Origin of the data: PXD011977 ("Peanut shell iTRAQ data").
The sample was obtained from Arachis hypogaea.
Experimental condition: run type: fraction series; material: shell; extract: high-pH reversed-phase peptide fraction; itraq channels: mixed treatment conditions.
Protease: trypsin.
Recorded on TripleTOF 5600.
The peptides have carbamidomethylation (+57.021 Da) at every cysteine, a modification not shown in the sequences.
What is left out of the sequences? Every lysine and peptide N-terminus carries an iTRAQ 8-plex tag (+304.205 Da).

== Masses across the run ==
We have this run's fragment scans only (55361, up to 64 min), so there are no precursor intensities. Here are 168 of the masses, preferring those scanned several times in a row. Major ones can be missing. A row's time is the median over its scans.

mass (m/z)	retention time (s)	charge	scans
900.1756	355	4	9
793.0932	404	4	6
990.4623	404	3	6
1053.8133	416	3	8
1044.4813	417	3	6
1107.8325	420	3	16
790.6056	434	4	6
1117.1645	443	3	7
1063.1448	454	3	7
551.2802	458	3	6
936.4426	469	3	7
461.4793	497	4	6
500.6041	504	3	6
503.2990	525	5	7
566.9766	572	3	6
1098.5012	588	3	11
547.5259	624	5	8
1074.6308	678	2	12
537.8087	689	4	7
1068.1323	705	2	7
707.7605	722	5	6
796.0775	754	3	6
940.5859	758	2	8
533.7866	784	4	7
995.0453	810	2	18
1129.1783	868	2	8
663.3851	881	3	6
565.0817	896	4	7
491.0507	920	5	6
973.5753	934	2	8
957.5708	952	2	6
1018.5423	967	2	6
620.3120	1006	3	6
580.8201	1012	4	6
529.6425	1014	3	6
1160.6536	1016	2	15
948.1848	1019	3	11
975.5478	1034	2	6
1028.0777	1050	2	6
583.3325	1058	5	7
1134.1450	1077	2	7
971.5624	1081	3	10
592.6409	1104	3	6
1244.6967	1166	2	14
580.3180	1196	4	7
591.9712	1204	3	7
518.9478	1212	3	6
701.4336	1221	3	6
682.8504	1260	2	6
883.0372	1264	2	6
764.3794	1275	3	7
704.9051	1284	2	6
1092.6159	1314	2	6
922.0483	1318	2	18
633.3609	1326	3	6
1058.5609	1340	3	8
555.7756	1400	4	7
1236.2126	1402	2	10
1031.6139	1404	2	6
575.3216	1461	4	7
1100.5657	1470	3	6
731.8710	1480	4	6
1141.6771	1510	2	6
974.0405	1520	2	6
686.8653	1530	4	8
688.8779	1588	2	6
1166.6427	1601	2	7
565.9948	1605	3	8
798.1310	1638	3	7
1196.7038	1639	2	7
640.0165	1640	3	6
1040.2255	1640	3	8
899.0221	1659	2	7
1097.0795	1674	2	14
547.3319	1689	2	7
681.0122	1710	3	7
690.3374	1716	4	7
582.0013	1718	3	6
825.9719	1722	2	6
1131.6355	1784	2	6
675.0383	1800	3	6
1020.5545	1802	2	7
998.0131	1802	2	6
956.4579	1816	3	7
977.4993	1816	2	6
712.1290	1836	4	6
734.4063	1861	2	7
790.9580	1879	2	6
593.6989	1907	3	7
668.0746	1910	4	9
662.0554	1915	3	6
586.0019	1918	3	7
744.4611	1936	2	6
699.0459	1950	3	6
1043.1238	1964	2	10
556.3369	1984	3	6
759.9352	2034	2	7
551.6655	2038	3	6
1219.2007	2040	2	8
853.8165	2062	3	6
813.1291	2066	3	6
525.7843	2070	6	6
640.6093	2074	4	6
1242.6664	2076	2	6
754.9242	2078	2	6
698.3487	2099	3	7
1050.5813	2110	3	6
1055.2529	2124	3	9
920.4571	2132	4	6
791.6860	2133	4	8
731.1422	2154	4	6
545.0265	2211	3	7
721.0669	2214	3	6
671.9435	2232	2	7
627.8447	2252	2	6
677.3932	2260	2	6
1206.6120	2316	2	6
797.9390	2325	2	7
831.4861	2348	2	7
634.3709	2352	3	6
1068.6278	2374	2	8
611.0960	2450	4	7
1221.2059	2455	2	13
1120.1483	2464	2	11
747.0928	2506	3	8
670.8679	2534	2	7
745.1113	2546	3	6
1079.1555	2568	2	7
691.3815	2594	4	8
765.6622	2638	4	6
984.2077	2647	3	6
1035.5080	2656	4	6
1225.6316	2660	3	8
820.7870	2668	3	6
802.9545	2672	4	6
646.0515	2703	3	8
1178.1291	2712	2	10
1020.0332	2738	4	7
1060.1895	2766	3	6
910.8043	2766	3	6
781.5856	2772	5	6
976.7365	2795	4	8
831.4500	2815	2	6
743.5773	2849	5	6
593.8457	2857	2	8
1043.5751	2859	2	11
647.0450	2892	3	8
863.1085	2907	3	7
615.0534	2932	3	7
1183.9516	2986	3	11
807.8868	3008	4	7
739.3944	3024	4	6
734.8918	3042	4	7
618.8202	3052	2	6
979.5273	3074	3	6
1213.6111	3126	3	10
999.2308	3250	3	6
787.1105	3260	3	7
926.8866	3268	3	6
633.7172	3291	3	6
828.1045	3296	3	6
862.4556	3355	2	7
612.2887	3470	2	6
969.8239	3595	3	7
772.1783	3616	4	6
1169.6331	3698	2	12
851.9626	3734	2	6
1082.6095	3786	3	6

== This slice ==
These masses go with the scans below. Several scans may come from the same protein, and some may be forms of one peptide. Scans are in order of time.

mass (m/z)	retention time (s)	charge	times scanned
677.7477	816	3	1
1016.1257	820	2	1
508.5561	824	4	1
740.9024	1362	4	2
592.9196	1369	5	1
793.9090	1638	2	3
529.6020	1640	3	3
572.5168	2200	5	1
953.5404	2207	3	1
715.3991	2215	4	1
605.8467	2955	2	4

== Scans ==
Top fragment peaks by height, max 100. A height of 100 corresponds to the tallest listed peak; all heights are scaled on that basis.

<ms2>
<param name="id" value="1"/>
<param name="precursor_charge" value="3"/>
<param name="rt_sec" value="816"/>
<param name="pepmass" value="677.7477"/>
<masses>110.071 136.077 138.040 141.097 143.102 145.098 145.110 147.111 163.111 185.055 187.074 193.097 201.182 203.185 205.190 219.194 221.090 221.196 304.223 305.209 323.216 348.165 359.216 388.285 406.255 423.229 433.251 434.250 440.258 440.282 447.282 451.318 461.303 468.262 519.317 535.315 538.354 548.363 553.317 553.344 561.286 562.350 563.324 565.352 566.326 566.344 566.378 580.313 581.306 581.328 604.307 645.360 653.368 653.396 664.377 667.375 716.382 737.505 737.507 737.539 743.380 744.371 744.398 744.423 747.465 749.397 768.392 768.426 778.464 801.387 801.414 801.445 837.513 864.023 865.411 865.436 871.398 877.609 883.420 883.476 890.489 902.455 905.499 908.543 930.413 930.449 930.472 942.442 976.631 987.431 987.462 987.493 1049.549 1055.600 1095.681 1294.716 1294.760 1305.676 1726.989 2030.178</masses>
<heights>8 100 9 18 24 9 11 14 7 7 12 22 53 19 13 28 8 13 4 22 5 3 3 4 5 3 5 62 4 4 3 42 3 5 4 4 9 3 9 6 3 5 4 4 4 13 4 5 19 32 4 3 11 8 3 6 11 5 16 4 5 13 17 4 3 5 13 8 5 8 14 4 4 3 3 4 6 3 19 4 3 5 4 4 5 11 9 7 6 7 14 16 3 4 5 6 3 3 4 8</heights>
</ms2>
Matched peaks:
451.318 → y1 +K
538.354 → y2 +S
837.513 → y5 +GIE
908.543 → y6 +A
1055.600 → y7 +F
1294.716 → y10 +PAA
737.507 → b1 +K
976.631 → b4 +PAA
562.350 → b5 2+ +F
747.465 → b9 2+
553.344 → b5-H2O 2+
877.609 → a3
Sequence: KPAAFAGIESK
Estimated confidence: fairly confident, 90%
Close rivals: n/a
From: allantoinase (Ahy_B10g101038, A0A444WYF6)

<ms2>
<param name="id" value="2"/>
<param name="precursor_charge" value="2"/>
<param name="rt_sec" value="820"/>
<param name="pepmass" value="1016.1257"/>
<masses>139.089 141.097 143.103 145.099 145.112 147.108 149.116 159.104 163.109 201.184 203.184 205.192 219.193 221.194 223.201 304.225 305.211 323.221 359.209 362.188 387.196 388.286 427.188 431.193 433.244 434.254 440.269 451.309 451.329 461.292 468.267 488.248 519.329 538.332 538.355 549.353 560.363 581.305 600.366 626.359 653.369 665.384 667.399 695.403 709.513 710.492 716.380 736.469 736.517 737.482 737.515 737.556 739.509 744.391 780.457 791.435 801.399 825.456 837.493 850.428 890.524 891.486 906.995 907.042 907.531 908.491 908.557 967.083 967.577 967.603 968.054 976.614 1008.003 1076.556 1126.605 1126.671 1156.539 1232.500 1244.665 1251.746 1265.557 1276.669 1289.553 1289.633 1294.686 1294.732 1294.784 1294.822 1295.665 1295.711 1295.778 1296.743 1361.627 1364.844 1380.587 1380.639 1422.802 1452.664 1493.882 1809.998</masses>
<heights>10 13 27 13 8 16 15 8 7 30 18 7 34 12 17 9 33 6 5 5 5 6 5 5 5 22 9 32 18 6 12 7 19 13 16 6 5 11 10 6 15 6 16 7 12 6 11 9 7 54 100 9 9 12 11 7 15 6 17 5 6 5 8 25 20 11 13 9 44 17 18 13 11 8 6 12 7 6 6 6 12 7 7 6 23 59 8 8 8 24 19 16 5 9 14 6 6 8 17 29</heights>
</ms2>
Same neutral mass as scan 1, in a different charge state and at about the same time. Shared peaks include scan 1's b1, y2, y5 and y10.
Matched peaks:
538.355 → y2 +SK
667.399 → y3 +E
837.493 → y5 +GI
1294.732 → y10
737.515 → b1 +K
1251.746 → b7
1364.844 → b8 +I
1493.882 → b9 +E
890.524 → y6-H2O
709.513 → a1
305.211 → cleaved tag
Sequence: KPAAFAGIESK
Estimated confidence: confident, 98%
Close rivals: n/a
From: allantoinase (Ahy_B10g101038, A0A444WYF6)

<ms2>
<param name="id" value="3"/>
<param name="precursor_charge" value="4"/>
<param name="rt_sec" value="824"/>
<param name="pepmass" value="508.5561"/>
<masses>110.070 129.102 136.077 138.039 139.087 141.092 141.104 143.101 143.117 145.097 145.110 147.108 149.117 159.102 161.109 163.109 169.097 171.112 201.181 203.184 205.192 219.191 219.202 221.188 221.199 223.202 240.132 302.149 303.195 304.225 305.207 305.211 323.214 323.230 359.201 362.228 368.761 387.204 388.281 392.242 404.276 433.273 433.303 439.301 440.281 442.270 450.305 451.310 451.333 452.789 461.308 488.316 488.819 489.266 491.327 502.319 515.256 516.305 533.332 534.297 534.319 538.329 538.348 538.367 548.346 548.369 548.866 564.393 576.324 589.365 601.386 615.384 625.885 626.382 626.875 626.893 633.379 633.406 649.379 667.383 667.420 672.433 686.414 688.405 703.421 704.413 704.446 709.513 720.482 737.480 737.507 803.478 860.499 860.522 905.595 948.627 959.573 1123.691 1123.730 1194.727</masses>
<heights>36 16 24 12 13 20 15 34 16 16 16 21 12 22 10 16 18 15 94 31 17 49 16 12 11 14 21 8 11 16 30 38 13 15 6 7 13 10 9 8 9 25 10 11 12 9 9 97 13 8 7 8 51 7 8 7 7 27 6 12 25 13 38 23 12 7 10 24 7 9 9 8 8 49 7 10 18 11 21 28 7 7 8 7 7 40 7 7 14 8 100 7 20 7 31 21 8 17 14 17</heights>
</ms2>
Same neutral mass as scan 1, at another charge and at about the same time. The peaks in common include that scan's b1, y1 and y2.
Matched peaks:
451.310 → y1 +K
538.348 → y2 +S
667.383 → y3 +E
737.507 → b1 +K
905.595 → b3 +PA
488.819 → b4 2+ +A
1123.691 → b5 +F
1194.727 → b6 +A
626.382 → b7 2+ +G
433.303 → y1-H2O
649.379 → y3-H2O
589.365 → b6-NH3 2+
709.513 → a1
240.132 → internal-PAA
515.256 → internal-PAAFAG
305.211 → cleaved tag
Sequence: KPAAFAGIESK
Estimated confidence: confident, 99%
Close rivals: n/a
From: allantoinase (Ahy_B10g101038, A0A444WYF6)

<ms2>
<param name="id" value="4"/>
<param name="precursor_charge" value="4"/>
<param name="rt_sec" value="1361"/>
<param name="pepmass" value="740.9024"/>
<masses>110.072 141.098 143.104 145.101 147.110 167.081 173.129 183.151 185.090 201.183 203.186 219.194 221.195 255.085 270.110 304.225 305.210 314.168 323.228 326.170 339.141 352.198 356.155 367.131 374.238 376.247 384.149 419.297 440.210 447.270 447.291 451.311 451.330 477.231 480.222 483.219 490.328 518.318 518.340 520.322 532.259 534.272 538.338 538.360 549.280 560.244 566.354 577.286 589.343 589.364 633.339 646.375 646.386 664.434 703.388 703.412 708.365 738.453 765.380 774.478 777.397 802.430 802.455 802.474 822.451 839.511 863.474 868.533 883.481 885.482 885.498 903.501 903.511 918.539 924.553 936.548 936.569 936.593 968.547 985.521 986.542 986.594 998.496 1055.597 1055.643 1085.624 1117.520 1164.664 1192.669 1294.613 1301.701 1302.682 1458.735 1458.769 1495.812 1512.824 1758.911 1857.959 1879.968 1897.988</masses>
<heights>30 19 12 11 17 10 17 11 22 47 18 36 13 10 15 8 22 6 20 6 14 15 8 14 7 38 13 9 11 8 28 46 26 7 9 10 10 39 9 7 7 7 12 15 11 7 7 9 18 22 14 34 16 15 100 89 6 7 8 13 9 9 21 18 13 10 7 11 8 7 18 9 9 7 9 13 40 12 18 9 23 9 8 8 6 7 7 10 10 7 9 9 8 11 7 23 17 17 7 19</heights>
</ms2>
Matched peaks:
451.311 → y1 +K
538.360 → y2 +S
738.453 → y4 +TV
839.511 → y5 +T
936.569 → y6 +P
1302.682 → y9 +N[+0.9840]NH
1512.824 → y11 +PL
822.451 → y12 2+ +M
1758.911 → y13 +D
1857.959 → y14 +V
376.247 → b1 +A
447.291 → b2 +A
518.318 → b3 +A
589.364 → b4 +A
646.386 → b5 +G
703.412 → b6 +G
802.474 → b7 +V
903.511 → b8 +T
918.539 → y6-H2O
1055.597 → y7-H2O
1495.812 → y11-NH3
885.498 → b8-H2O
986.542 → b9-H2O
1085.624 → b10-H2O
419.297 → a2
490.328 → a3
774.478 → a7
326.170 → internal-PLN[+0.9840]
440.210 → internal-PLN[+0.9840]N
480.222 → internal-LN[+0.9840]NH
110.072 → H immonium
Sequence: AAAAGGVTTVVDMPLN[+0.9840]NHPTTVSK
Estimated confidence: tentative, 50%
Close rivals: AAAAGGVTTVVDMPLNN[+0.9840]HPTTVSK (tentative, 40%)
Localization is not certain.
From: allantoinase (Ahy_B10g101038, A0A444WYF6)

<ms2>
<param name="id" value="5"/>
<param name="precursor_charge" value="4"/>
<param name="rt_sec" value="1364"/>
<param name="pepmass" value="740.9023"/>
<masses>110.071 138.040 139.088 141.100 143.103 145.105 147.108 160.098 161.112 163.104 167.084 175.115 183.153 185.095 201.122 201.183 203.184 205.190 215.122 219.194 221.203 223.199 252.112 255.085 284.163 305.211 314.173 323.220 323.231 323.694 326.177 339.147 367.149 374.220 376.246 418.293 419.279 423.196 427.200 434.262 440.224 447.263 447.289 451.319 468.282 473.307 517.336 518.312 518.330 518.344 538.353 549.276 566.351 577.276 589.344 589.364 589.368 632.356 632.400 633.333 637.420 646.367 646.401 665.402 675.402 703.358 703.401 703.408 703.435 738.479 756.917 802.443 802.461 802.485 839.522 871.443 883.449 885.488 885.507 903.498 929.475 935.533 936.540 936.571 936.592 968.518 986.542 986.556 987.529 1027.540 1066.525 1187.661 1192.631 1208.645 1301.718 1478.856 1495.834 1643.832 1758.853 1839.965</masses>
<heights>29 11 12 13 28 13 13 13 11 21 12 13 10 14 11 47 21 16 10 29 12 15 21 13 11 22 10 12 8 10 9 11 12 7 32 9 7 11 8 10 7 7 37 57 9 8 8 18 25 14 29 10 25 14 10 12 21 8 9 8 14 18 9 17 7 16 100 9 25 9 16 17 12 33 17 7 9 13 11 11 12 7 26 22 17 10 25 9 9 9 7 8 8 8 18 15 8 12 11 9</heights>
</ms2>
Matched peaks:
451.319 → y1 +K
538.353 → y2 +S
637.420 → y3 +V
738.479 → y4 +T
839.522 → y5 +T
936.571 → y6 +P
1187.661 → y8 +NH
1301.718 → y9 +N
376.246 → b1 +A
447.289 → b2 +A
518.330 → b3 +A
589.364 → b4 +A
703.401 → b6 +GG
802.461 → b7 +V
1839.965 → y14-NH3
885.507 → b8-H2O
986.556 → b9-H2O
314.173 → internal-VVD
110.071 → H immonium
Sequence: AAAAGGVTTVVDMPLNNHPTTVSK at M+1
Estimated confidence: tentative, 45%
Close rivals: AAAAGGVTTVVDMPLN[+0.9840]NHPTTVSK (doubtful, 35%); AAAAGGVTTVVDMPLNN[+0.9840]HPTTVSK (doubtful, 15%)
Either deamidation, or the instrument picked a heavier isotope.
From: allantoinase (Ahy_B10g101038, A0A444WYF6)

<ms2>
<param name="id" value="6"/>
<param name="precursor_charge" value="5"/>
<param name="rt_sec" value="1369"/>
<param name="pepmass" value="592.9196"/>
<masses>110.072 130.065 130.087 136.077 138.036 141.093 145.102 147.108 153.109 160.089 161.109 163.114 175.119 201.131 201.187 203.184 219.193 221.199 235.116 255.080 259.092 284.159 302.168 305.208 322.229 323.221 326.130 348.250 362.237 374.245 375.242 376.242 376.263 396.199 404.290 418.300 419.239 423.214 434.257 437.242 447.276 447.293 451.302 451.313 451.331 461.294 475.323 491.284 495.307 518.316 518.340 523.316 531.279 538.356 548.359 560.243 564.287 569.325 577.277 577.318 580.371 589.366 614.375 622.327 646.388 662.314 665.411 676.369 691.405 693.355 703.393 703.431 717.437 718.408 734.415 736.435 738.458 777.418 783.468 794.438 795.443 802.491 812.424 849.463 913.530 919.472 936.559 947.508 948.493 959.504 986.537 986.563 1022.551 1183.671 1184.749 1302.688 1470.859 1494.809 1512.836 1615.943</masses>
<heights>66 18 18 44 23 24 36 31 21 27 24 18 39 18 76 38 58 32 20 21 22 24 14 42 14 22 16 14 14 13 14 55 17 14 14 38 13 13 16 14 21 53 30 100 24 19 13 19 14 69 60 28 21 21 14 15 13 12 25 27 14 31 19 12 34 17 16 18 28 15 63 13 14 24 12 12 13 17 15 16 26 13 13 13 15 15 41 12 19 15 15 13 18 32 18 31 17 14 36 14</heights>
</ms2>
Matched peaks:
451.313 → y1 +K
538.356 → y2 +S
738.458 → y4 +TV
936.559 → y6 +PT
1302.688 → y9 +N[+0.9840]NH
1512.836 → y11 +PL
376.242 → b1 +A
447.293 → b2 +A
518.316 → b3 +A
589.366 → b4 +A
646.388 → b5 +G
703.393 → b6 +G
1494.809 → y11-H2O
986.563 → b9-H2O
348.250 → a1
284.159 → internal-VTT-H2O
302.168 → internal-VTT
110.072 → H immonium
Sequence: AAAAGGVTTVVDMPLN[+0.9840]NHPTTVSK
Estimated confidence: tentative, 45%
Close rivals: AAAAGGVTTVVDMPLNN[+0.9840]HPTTVSK (tentative, 40%)
Localization is not certain.
From: allantoinase (Ahy_B10g101038, A0A444WYF6)

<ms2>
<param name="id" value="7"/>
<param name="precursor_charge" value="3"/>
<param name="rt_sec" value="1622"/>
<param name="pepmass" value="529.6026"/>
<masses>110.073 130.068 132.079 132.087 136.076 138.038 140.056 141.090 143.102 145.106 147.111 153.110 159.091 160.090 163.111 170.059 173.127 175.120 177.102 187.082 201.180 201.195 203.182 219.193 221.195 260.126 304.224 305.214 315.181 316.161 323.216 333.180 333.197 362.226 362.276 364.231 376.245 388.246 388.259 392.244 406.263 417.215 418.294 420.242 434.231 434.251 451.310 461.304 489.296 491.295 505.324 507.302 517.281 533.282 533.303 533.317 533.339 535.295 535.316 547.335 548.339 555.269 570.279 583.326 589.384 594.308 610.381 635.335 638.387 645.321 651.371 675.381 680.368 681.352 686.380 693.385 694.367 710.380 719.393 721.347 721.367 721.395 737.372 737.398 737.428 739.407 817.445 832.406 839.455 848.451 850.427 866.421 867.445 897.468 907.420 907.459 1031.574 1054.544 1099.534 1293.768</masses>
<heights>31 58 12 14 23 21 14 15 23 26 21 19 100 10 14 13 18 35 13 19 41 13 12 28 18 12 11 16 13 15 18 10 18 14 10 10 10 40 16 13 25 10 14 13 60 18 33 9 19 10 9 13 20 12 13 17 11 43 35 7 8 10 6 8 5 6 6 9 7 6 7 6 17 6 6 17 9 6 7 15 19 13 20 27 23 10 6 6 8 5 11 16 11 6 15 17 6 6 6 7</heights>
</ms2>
Matched peaks:
175.120 → y1 +R
434.231 → y4 +TGT
533.303 → y5 +V
680.368 → y6 +F
737.398 → y7 +G
866.421 → y8 +E
406.263 → b1 +T
535.295 → b2 +E
721.395 → b3 +W
850.427 → b4 +E
907.459 → b5 +G
315.181 → y3-H2O
316.161 → y3-NH3
417.215 → y4-NH3
719.393 → y7-H2O
832.406 → b4-H2O
507.302 → a2
693.385 → a3
260.126 → internal-TGT
159.091 → W immonium
305.214 → cleaved tag
Sequence: TEWEGFVTGTR
Estimated confidence: confident, 99%
Close rivals: n/a
From: allantoinase (Ahy_B10g101038, A0A444WYF6)

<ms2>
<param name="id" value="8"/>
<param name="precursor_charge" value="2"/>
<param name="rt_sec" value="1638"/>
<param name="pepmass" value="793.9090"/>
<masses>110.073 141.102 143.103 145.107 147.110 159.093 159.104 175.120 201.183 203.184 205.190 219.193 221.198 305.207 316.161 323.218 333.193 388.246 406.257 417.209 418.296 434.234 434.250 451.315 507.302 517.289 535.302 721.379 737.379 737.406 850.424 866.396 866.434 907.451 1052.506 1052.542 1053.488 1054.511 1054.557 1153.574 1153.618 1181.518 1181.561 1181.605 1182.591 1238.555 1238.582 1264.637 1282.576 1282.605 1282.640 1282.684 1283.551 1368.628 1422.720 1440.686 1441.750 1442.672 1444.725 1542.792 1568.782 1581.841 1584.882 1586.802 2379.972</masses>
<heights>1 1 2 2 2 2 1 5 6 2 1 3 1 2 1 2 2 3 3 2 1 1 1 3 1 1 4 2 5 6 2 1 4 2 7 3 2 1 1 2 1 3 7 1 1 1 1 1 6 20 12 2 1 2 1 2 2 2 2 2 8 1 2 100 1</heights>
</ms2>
Same neutral mass as scan 7, at another charge and at about the same time. Shared peaks include that scan's b2, b3, b4, b5, y1, y4, y7 and y8.
Matched peaks:
175.120 → y1 +R
333.193 → y3 +GT
434.234 → y4 +T
737.406 → y7 +GFV
866.434 → y8 +E
1052.506 → y9 +W
1181.561 → y10 +E
406.257 → b1 +T
535.302 → b2 +E
721.379 → b3 +W
850.424 → b4 +E
907.451 → b5 +G
1054.511 → b6 +F
1153.574 → b7 +V
316.161 → y3-NH3
417.209 → y4-NH3
517.289 → b2-H2O
507.302 → a2
1586.802 → p
159.093 → W immonium
Sequence: TEWEGFVTGTR
Estimated confidence: confident, 99%
Close rivals: n/a
From: allantoinase (Ahy_B10g101038, A0A444WYF6)

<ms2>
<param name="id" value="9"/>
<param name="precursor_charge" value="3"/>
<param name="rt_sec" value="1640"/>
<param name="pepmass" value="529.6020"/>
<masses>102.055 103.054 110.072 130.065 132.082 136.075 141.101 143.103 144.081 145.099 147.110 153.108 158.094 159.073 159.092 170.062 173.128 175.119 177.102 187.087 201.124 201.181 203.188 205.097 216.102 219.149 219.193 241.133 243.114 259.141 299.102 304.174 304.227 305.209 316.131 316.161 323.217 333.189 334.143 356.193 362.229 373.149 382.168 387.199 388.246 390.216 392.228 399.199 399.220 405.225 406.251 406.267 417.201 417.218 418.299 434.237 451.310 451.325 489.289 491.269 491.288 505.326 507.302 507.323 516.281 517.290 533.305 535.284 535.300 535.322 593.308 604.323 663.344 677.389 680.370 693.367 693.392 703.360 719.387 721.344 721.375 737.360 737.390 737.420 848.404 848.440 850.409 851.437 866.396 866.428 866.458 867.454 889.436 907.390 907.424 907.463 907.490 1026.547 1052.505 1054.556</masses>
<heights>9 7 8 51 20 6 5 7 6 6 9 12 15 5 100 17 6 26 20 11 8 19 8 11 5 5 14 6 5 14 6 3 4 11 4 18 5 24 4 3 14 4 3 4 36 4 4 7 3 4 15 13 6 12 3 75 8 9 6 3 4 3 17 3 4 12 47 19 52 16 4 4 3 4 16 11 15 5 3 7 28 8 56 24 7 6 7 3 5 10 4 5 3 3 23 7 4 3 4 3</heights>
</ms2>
The same precursor as scan 7 and at about the same time. Recurring here: that scan's b4, b5, y1, y4, y5, y6, y7 and y8.
Matched peaks:
175.119 → y1 +R
333.189 → y3 +GT
434.237 → y4 +T
533.305 → y5 +V
680.370 → y6 +F
737.390 → y7 +G
866.428 → y8 +E
1052.505 → y9 +W
406.267 → b1 +T
535.300 → b2 +E
721.375 → b3 +W
850.409 → b4 +E
907.463 → b5 +G
158.094 → y1-NH3
259.141 → y2-NH3
316.161 → y3-NH3
516.281 → y5-NH3
663.344 → y6-NH3
719.387 → y7-H2O
848.440 → y8-H2O
517.290 → b2-H2O
703.360 → b3-H2O
889.436 → b5-H2O
507.302 → a2
693.392 → a3
173.128 → internal-VT-CO
177.102 → internal-GF-CO
201.124 → internal-VT
205.097 → internal-GF
373.149 → internal-WEG
102.055 → E immonium
159.092 → W immonium
305.209 → cleaved tag
Sequence: TEWEGFVTGTR
Estimated confidence: confident, 99%
Close rivals: n/a
From: allantoinase (Ahy_B10g101038, A0A444WYF6)

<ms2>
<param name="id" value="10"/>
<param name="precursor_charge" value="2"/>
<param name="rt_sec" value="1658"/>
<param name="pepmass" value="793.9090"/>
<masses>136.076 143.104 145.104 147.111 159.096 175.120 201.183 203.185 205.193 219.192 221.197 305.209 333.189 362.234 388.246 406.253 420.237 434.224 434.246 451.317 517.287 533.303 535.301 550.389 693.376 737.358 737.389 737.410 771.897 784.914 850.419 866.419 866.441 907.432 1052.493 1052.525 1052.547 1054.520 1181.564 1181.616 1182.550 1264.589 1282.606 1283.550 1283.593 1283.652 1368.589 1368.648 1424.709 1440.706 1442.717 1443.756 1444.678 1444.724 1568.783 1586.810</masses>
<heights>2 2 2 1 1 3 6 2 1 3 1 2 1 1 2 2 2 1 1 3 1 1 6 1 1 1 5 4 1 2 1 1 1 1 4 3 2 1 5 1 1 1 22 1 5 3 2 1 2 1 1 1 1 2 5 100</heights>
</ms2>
The same precursor as scan 8 and at about the same time. The peaks in common include that scan's b5, b6, y1, y3, y7, y8, y9 and y10.
Matched peaks:
175.120 → y1 +R
333.189 → y3 +GT
533.303 → y5 +VT
737.389 → y7 +GF
866.441 → y8 +E
1052.525 → y9 +W
1181.564 → y10 +E
406.253 → b1 +T
535.301 → b2 +E
850.419 → b4 +WE
907.432 → b5 +G
1054.520 → b6 +F
517.287 → b2-H2O
693.376 → a3
784.914 → p-H2O 2+
1586.810 → p
Sequence: TEWEGFVTGTR
Estimated confidence: fairly confident, 90%
Close rivals: n/a
From: allantoinase (Ahy_B10g101038, A0A444WYF6)

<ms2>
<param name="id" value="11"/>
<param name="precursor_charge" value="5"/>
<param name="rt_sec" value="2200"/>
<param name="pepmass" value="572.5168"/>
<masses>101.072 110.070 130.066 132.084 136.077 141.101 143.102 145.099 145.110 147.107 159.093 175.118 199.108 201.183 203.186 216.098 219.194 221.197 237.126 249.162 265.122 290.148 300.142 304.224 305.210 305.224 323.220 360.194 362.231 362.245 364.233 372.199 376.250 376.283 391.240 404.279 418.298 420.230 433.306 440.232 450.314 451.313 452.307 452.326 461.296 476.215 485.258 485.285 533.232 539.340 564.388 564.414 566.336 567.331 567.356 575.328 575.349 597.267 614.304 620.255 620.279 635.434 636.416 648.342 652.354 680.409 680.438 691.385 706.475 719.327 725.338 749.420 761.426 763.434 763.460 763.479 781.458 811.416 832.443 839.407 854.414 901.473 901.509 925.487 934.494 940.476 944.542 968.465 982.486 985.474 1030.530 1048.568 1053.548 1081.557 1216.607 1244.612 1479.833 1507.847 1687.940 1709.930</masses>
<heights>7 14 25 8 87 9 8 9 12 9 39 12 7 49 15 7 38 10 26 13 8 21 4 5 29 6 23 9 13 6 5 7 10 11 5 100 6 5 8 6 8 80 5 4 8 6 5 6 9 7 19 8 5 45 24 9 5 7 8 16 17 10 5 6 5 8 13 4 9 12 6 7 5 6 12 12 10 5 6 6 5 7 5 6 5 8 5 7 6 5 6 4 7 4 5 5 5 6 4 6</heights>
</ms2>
Matched peaks:
451.313 → y1 +K
635.434 → y3 +AI
706.475 → y4 +A
575.328 → y7 2+ +WEQ
1687.940 → y12
901.509 → y13 2+ +N
404.279 → b1 +V
680.438 → b3 +YL
944.542 → b5 +TY
763.434 → b10 2+
1709.930 → b12 +PS
433.306 → y1-H2O
566.336 → y7-H2O 2+
763.460 → b4-H2O
1507.847 → b10-H2O
376.283 → a1
539.340 → a2
372.199 → internal-NTR
597.267 → internal-PPSWE
136.077 → Y immonium
159.093 → W immonium
305.210 → cleaved tag
Sequence: VYLTYLNTRPPSWEQAAIK
Estimated confidence: confident, 99%
Close rivals: n/a
From: allantoinase (Ahy_B10g101038, A0A444WYF6)

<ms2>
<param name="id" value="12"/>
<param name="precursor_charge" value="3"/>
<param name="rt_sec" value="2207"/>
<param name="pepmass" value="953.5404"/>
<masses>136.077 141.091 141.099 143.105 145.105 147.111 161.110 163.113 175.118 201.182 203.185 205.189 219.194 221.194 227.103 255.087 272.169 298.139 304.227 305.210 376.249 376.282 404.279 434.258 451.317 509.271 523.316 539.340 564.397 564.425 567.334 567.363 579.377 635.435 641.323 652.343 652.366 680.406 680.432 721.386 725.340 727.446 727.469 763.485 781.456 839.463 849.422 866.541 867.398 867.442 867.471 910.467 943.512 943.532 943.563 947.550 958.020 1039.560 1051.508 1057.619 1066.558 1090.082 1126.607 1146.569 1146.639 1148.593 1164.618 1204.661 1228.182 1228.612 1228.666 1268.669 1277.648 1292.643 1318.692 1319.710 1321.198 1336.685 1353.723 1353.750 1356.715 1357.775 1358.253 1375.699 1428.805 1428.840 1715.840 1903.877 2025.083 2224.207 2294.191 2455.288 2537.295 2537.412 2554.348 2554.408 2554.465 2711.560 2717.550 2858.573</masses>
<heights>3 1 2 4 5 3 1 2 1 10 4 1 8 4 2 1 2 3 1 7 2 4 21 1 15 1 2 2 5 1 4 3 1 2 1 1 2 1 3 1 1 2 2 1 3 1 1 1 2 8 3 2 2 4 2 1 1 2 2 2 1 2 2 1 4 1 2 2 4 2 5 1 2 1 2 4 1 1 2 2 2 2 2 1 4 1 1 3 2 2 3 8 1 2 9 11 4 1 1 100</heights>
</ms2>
The same neutral mass as scan 11, at another charge and at about the same time. Shared peaks include scan 11's b1, b3, y1 and y3.
Matched peaks:
451.317 → y1 +K
564.397 → y2 +I
635.435 → y3 +A
958.020 → y14 2+
1039.560 → y15 2+ +Y
1090.082 → y16 2+ +T
1146.639 → y17 2+ +L
2455.288 → y18 +Y
1228.182 → y18 2+
404.279 → b1 +V
567.334 → b2 +Y
680.432 → b3 +L
1057.619 → b6 +TYL
1428.805 → b9 +NTR
2025.083 → b14
2224.207 → b16 +QA
1204.661 → b18 2+ +AI
376.282 → a1
539.340 → a2
947.550 → p-H2O 3+
2858.573 → p
136.077 → Y immonium
305.210 → cleaved tag
Sequence: VYLTYLNTRPPSWEQAAIK
Estimated confidence: confident, 99%
Close rivals: n/a
From: allantoinase (Ahy_B10g101038, A0A444WYF6)

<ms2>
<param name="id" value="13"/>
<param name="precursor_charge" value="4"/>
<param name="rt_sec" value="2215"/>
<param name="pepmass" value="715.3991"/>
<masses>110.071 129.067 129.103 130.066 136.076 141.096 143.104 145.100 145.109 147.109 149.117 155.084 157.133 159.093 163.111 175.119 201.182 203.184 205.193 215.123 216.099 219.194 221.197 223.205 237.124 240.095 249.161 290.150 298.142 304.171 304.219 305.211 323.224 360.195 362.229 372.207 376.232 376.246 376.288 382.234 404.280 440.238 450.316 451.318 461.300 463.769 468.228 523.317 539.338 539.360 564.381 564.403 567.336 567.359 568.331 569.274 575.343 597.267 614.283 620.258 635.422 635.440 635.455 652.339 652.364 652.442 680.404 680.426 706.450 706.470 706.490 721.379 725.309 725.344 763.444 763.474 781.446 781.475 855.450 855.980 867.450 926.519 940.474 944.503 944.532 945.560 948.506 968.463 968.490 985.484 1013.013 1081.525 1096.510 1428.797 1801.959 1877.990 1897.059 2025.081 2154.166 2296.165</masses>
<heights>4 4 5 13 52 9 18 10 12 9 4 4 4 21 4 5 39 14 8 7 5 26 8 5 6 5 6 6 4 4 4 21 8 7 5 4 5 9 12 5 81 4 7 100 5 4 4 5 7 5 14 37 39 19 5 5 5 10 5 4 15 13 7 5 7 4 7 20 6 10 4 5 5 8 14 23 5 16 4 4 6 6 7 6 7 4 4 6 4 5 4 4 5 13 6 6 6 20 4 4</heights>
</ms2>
The same neutral mass as scan 11, in a different charge state and at about the same time. The peaks in common include scan 11's b1, b3, b5, b10 2+, y1, y3, y4 and y7 2+.
Matched peaks:
451.318 → y1 +K
564.403 → y2 +I
635.440 → y3 +A
706.470 → y4 +A
575.343 → y7 2+ +WEQ
1801.959 → y13
404.280 → b1 +V
567.336 → b2 +Y
680.426 → b3 +L
781.475 → b4 +T
944.532 → b5 +Y
1428.797 → b9
763.444 → b10 2+ +P
948.506 → b13 2+ +PSW
2025.081 → b14 +E
945.560 → y6-H2O
1897.059 → y14-H2O
763.474 → b4-H2O
926.519 → b5-H2O
1877.990 → b13-H2O
376.288 → a1
539.360 → a2
652.442 → a3
216.099 → internal-NT
597.267 → internal-PPSWE
136.076 → Y immonium
159.093 → W immonium
305.211 → cleaved tag
Sequence: VYLTYLNTRPPSWEQAAIK
Estimated confidence: confident, 99%
Close rivals: n/a
From: allantoinase (Ahy_B10g101038, A0A444WYF6)

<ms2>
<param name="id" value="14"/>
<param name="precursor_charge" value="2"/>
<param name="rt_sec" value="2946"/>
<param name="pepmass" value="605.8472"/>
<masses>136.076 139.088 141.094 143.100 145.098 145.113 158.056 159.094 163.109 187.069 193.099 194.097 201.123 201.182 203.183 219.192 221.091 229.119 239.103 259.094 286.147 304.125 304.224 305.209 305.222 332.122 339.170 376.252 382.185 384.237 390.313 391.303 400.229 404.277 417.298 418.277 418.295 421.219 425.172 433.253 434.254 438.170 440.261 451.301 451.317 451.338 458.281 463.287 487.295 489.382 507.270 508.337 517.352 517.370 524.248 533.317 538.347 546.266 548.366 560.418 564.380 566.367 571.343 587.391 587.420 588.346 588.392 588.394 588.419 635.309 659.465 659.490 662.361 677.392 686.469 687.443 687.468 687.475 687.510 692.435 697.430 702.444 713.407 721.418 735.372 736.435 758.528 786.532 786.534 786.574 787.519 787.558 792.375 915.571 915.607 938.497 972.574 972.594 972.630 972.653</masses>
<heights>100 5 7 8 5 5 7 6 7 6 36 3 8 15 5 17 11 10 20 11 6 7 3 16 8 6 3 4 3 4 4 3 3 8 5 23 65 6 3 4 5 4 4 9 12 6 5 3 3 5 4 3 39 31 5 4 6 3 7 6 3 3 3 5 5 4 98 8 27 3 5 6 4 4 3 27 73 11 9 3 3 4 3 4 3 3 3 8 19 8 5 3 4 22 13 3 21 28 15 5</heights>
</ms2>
Matched peaks:
239.103 → y2 +YG
425.172 → y4 +EG
418.295 → b1 +I
517.370 → b2 +V
588.394 → b3 +A
687.468 → b4 +V
786.534 → b5 +V
915.571 → b6 +E
972.594 → b7 +G
221.091 → y2-H2O
560.418 → a3
136.076 → Y immonium
305.209 → cleaved tag
Sequence: IVAVVEGYG
Estimated confidence: confident, 98%
Close rivals: n/a
From: a variant or close relative of allantoinase (Ahy_B10g101038, A0A444WYF6)

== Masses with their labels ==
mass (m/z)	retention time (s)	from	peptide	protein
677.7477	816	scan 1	KPAAFAGIESK	allantoinase (A0A444WYF6)
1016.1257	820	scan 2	KPAAFAGIESK	allantoinase (A0A444WYF6)
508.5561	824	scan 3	KPAAFAGIESK	allantoinase (A0A444WYF6)
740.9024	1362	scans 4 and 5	AAAAGGVTTVVDMPLN[+0.9840]NHPTTVSK (site uncertain)	allantoinase (A0A444WYF6)
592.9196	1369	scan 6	AAAAGGVTTVVDMPLN[+0.9840]NHPTTVSK (site uncertain)	allantoinase (A0A444WYF6)
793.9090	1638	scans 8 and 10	TEWEGFVTGTR	allantoinase (A0A444WYF6)
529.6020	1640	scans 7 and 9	TEWEGFVTGTR	allantoinase (A0A444WYF6)
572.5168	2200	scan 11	VYLTYLNTRPPSWEQAAIK	allantoinase (A0A444WYF6)
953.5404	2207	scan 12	VYLTYLNTRPPSWEQAAIK	allantoinase (A0A444WYF6)
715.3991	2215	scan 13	VYLTYLNTRPPSWEQAAIK	allantoinase (A0A444WYF6)
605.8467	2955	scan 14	IVAVVEGYG	a variant or close relative of allantoinase (A0A444WYF6)

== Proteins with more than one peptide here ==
- Scans 1, 2, 3, 4, 5, 6, 7, 8, 9, 10, 11, 12, 13 and 14: 5 peptides of allantoinase (Ahy_B10g101038, A0A444WYF6) or of its close relatives.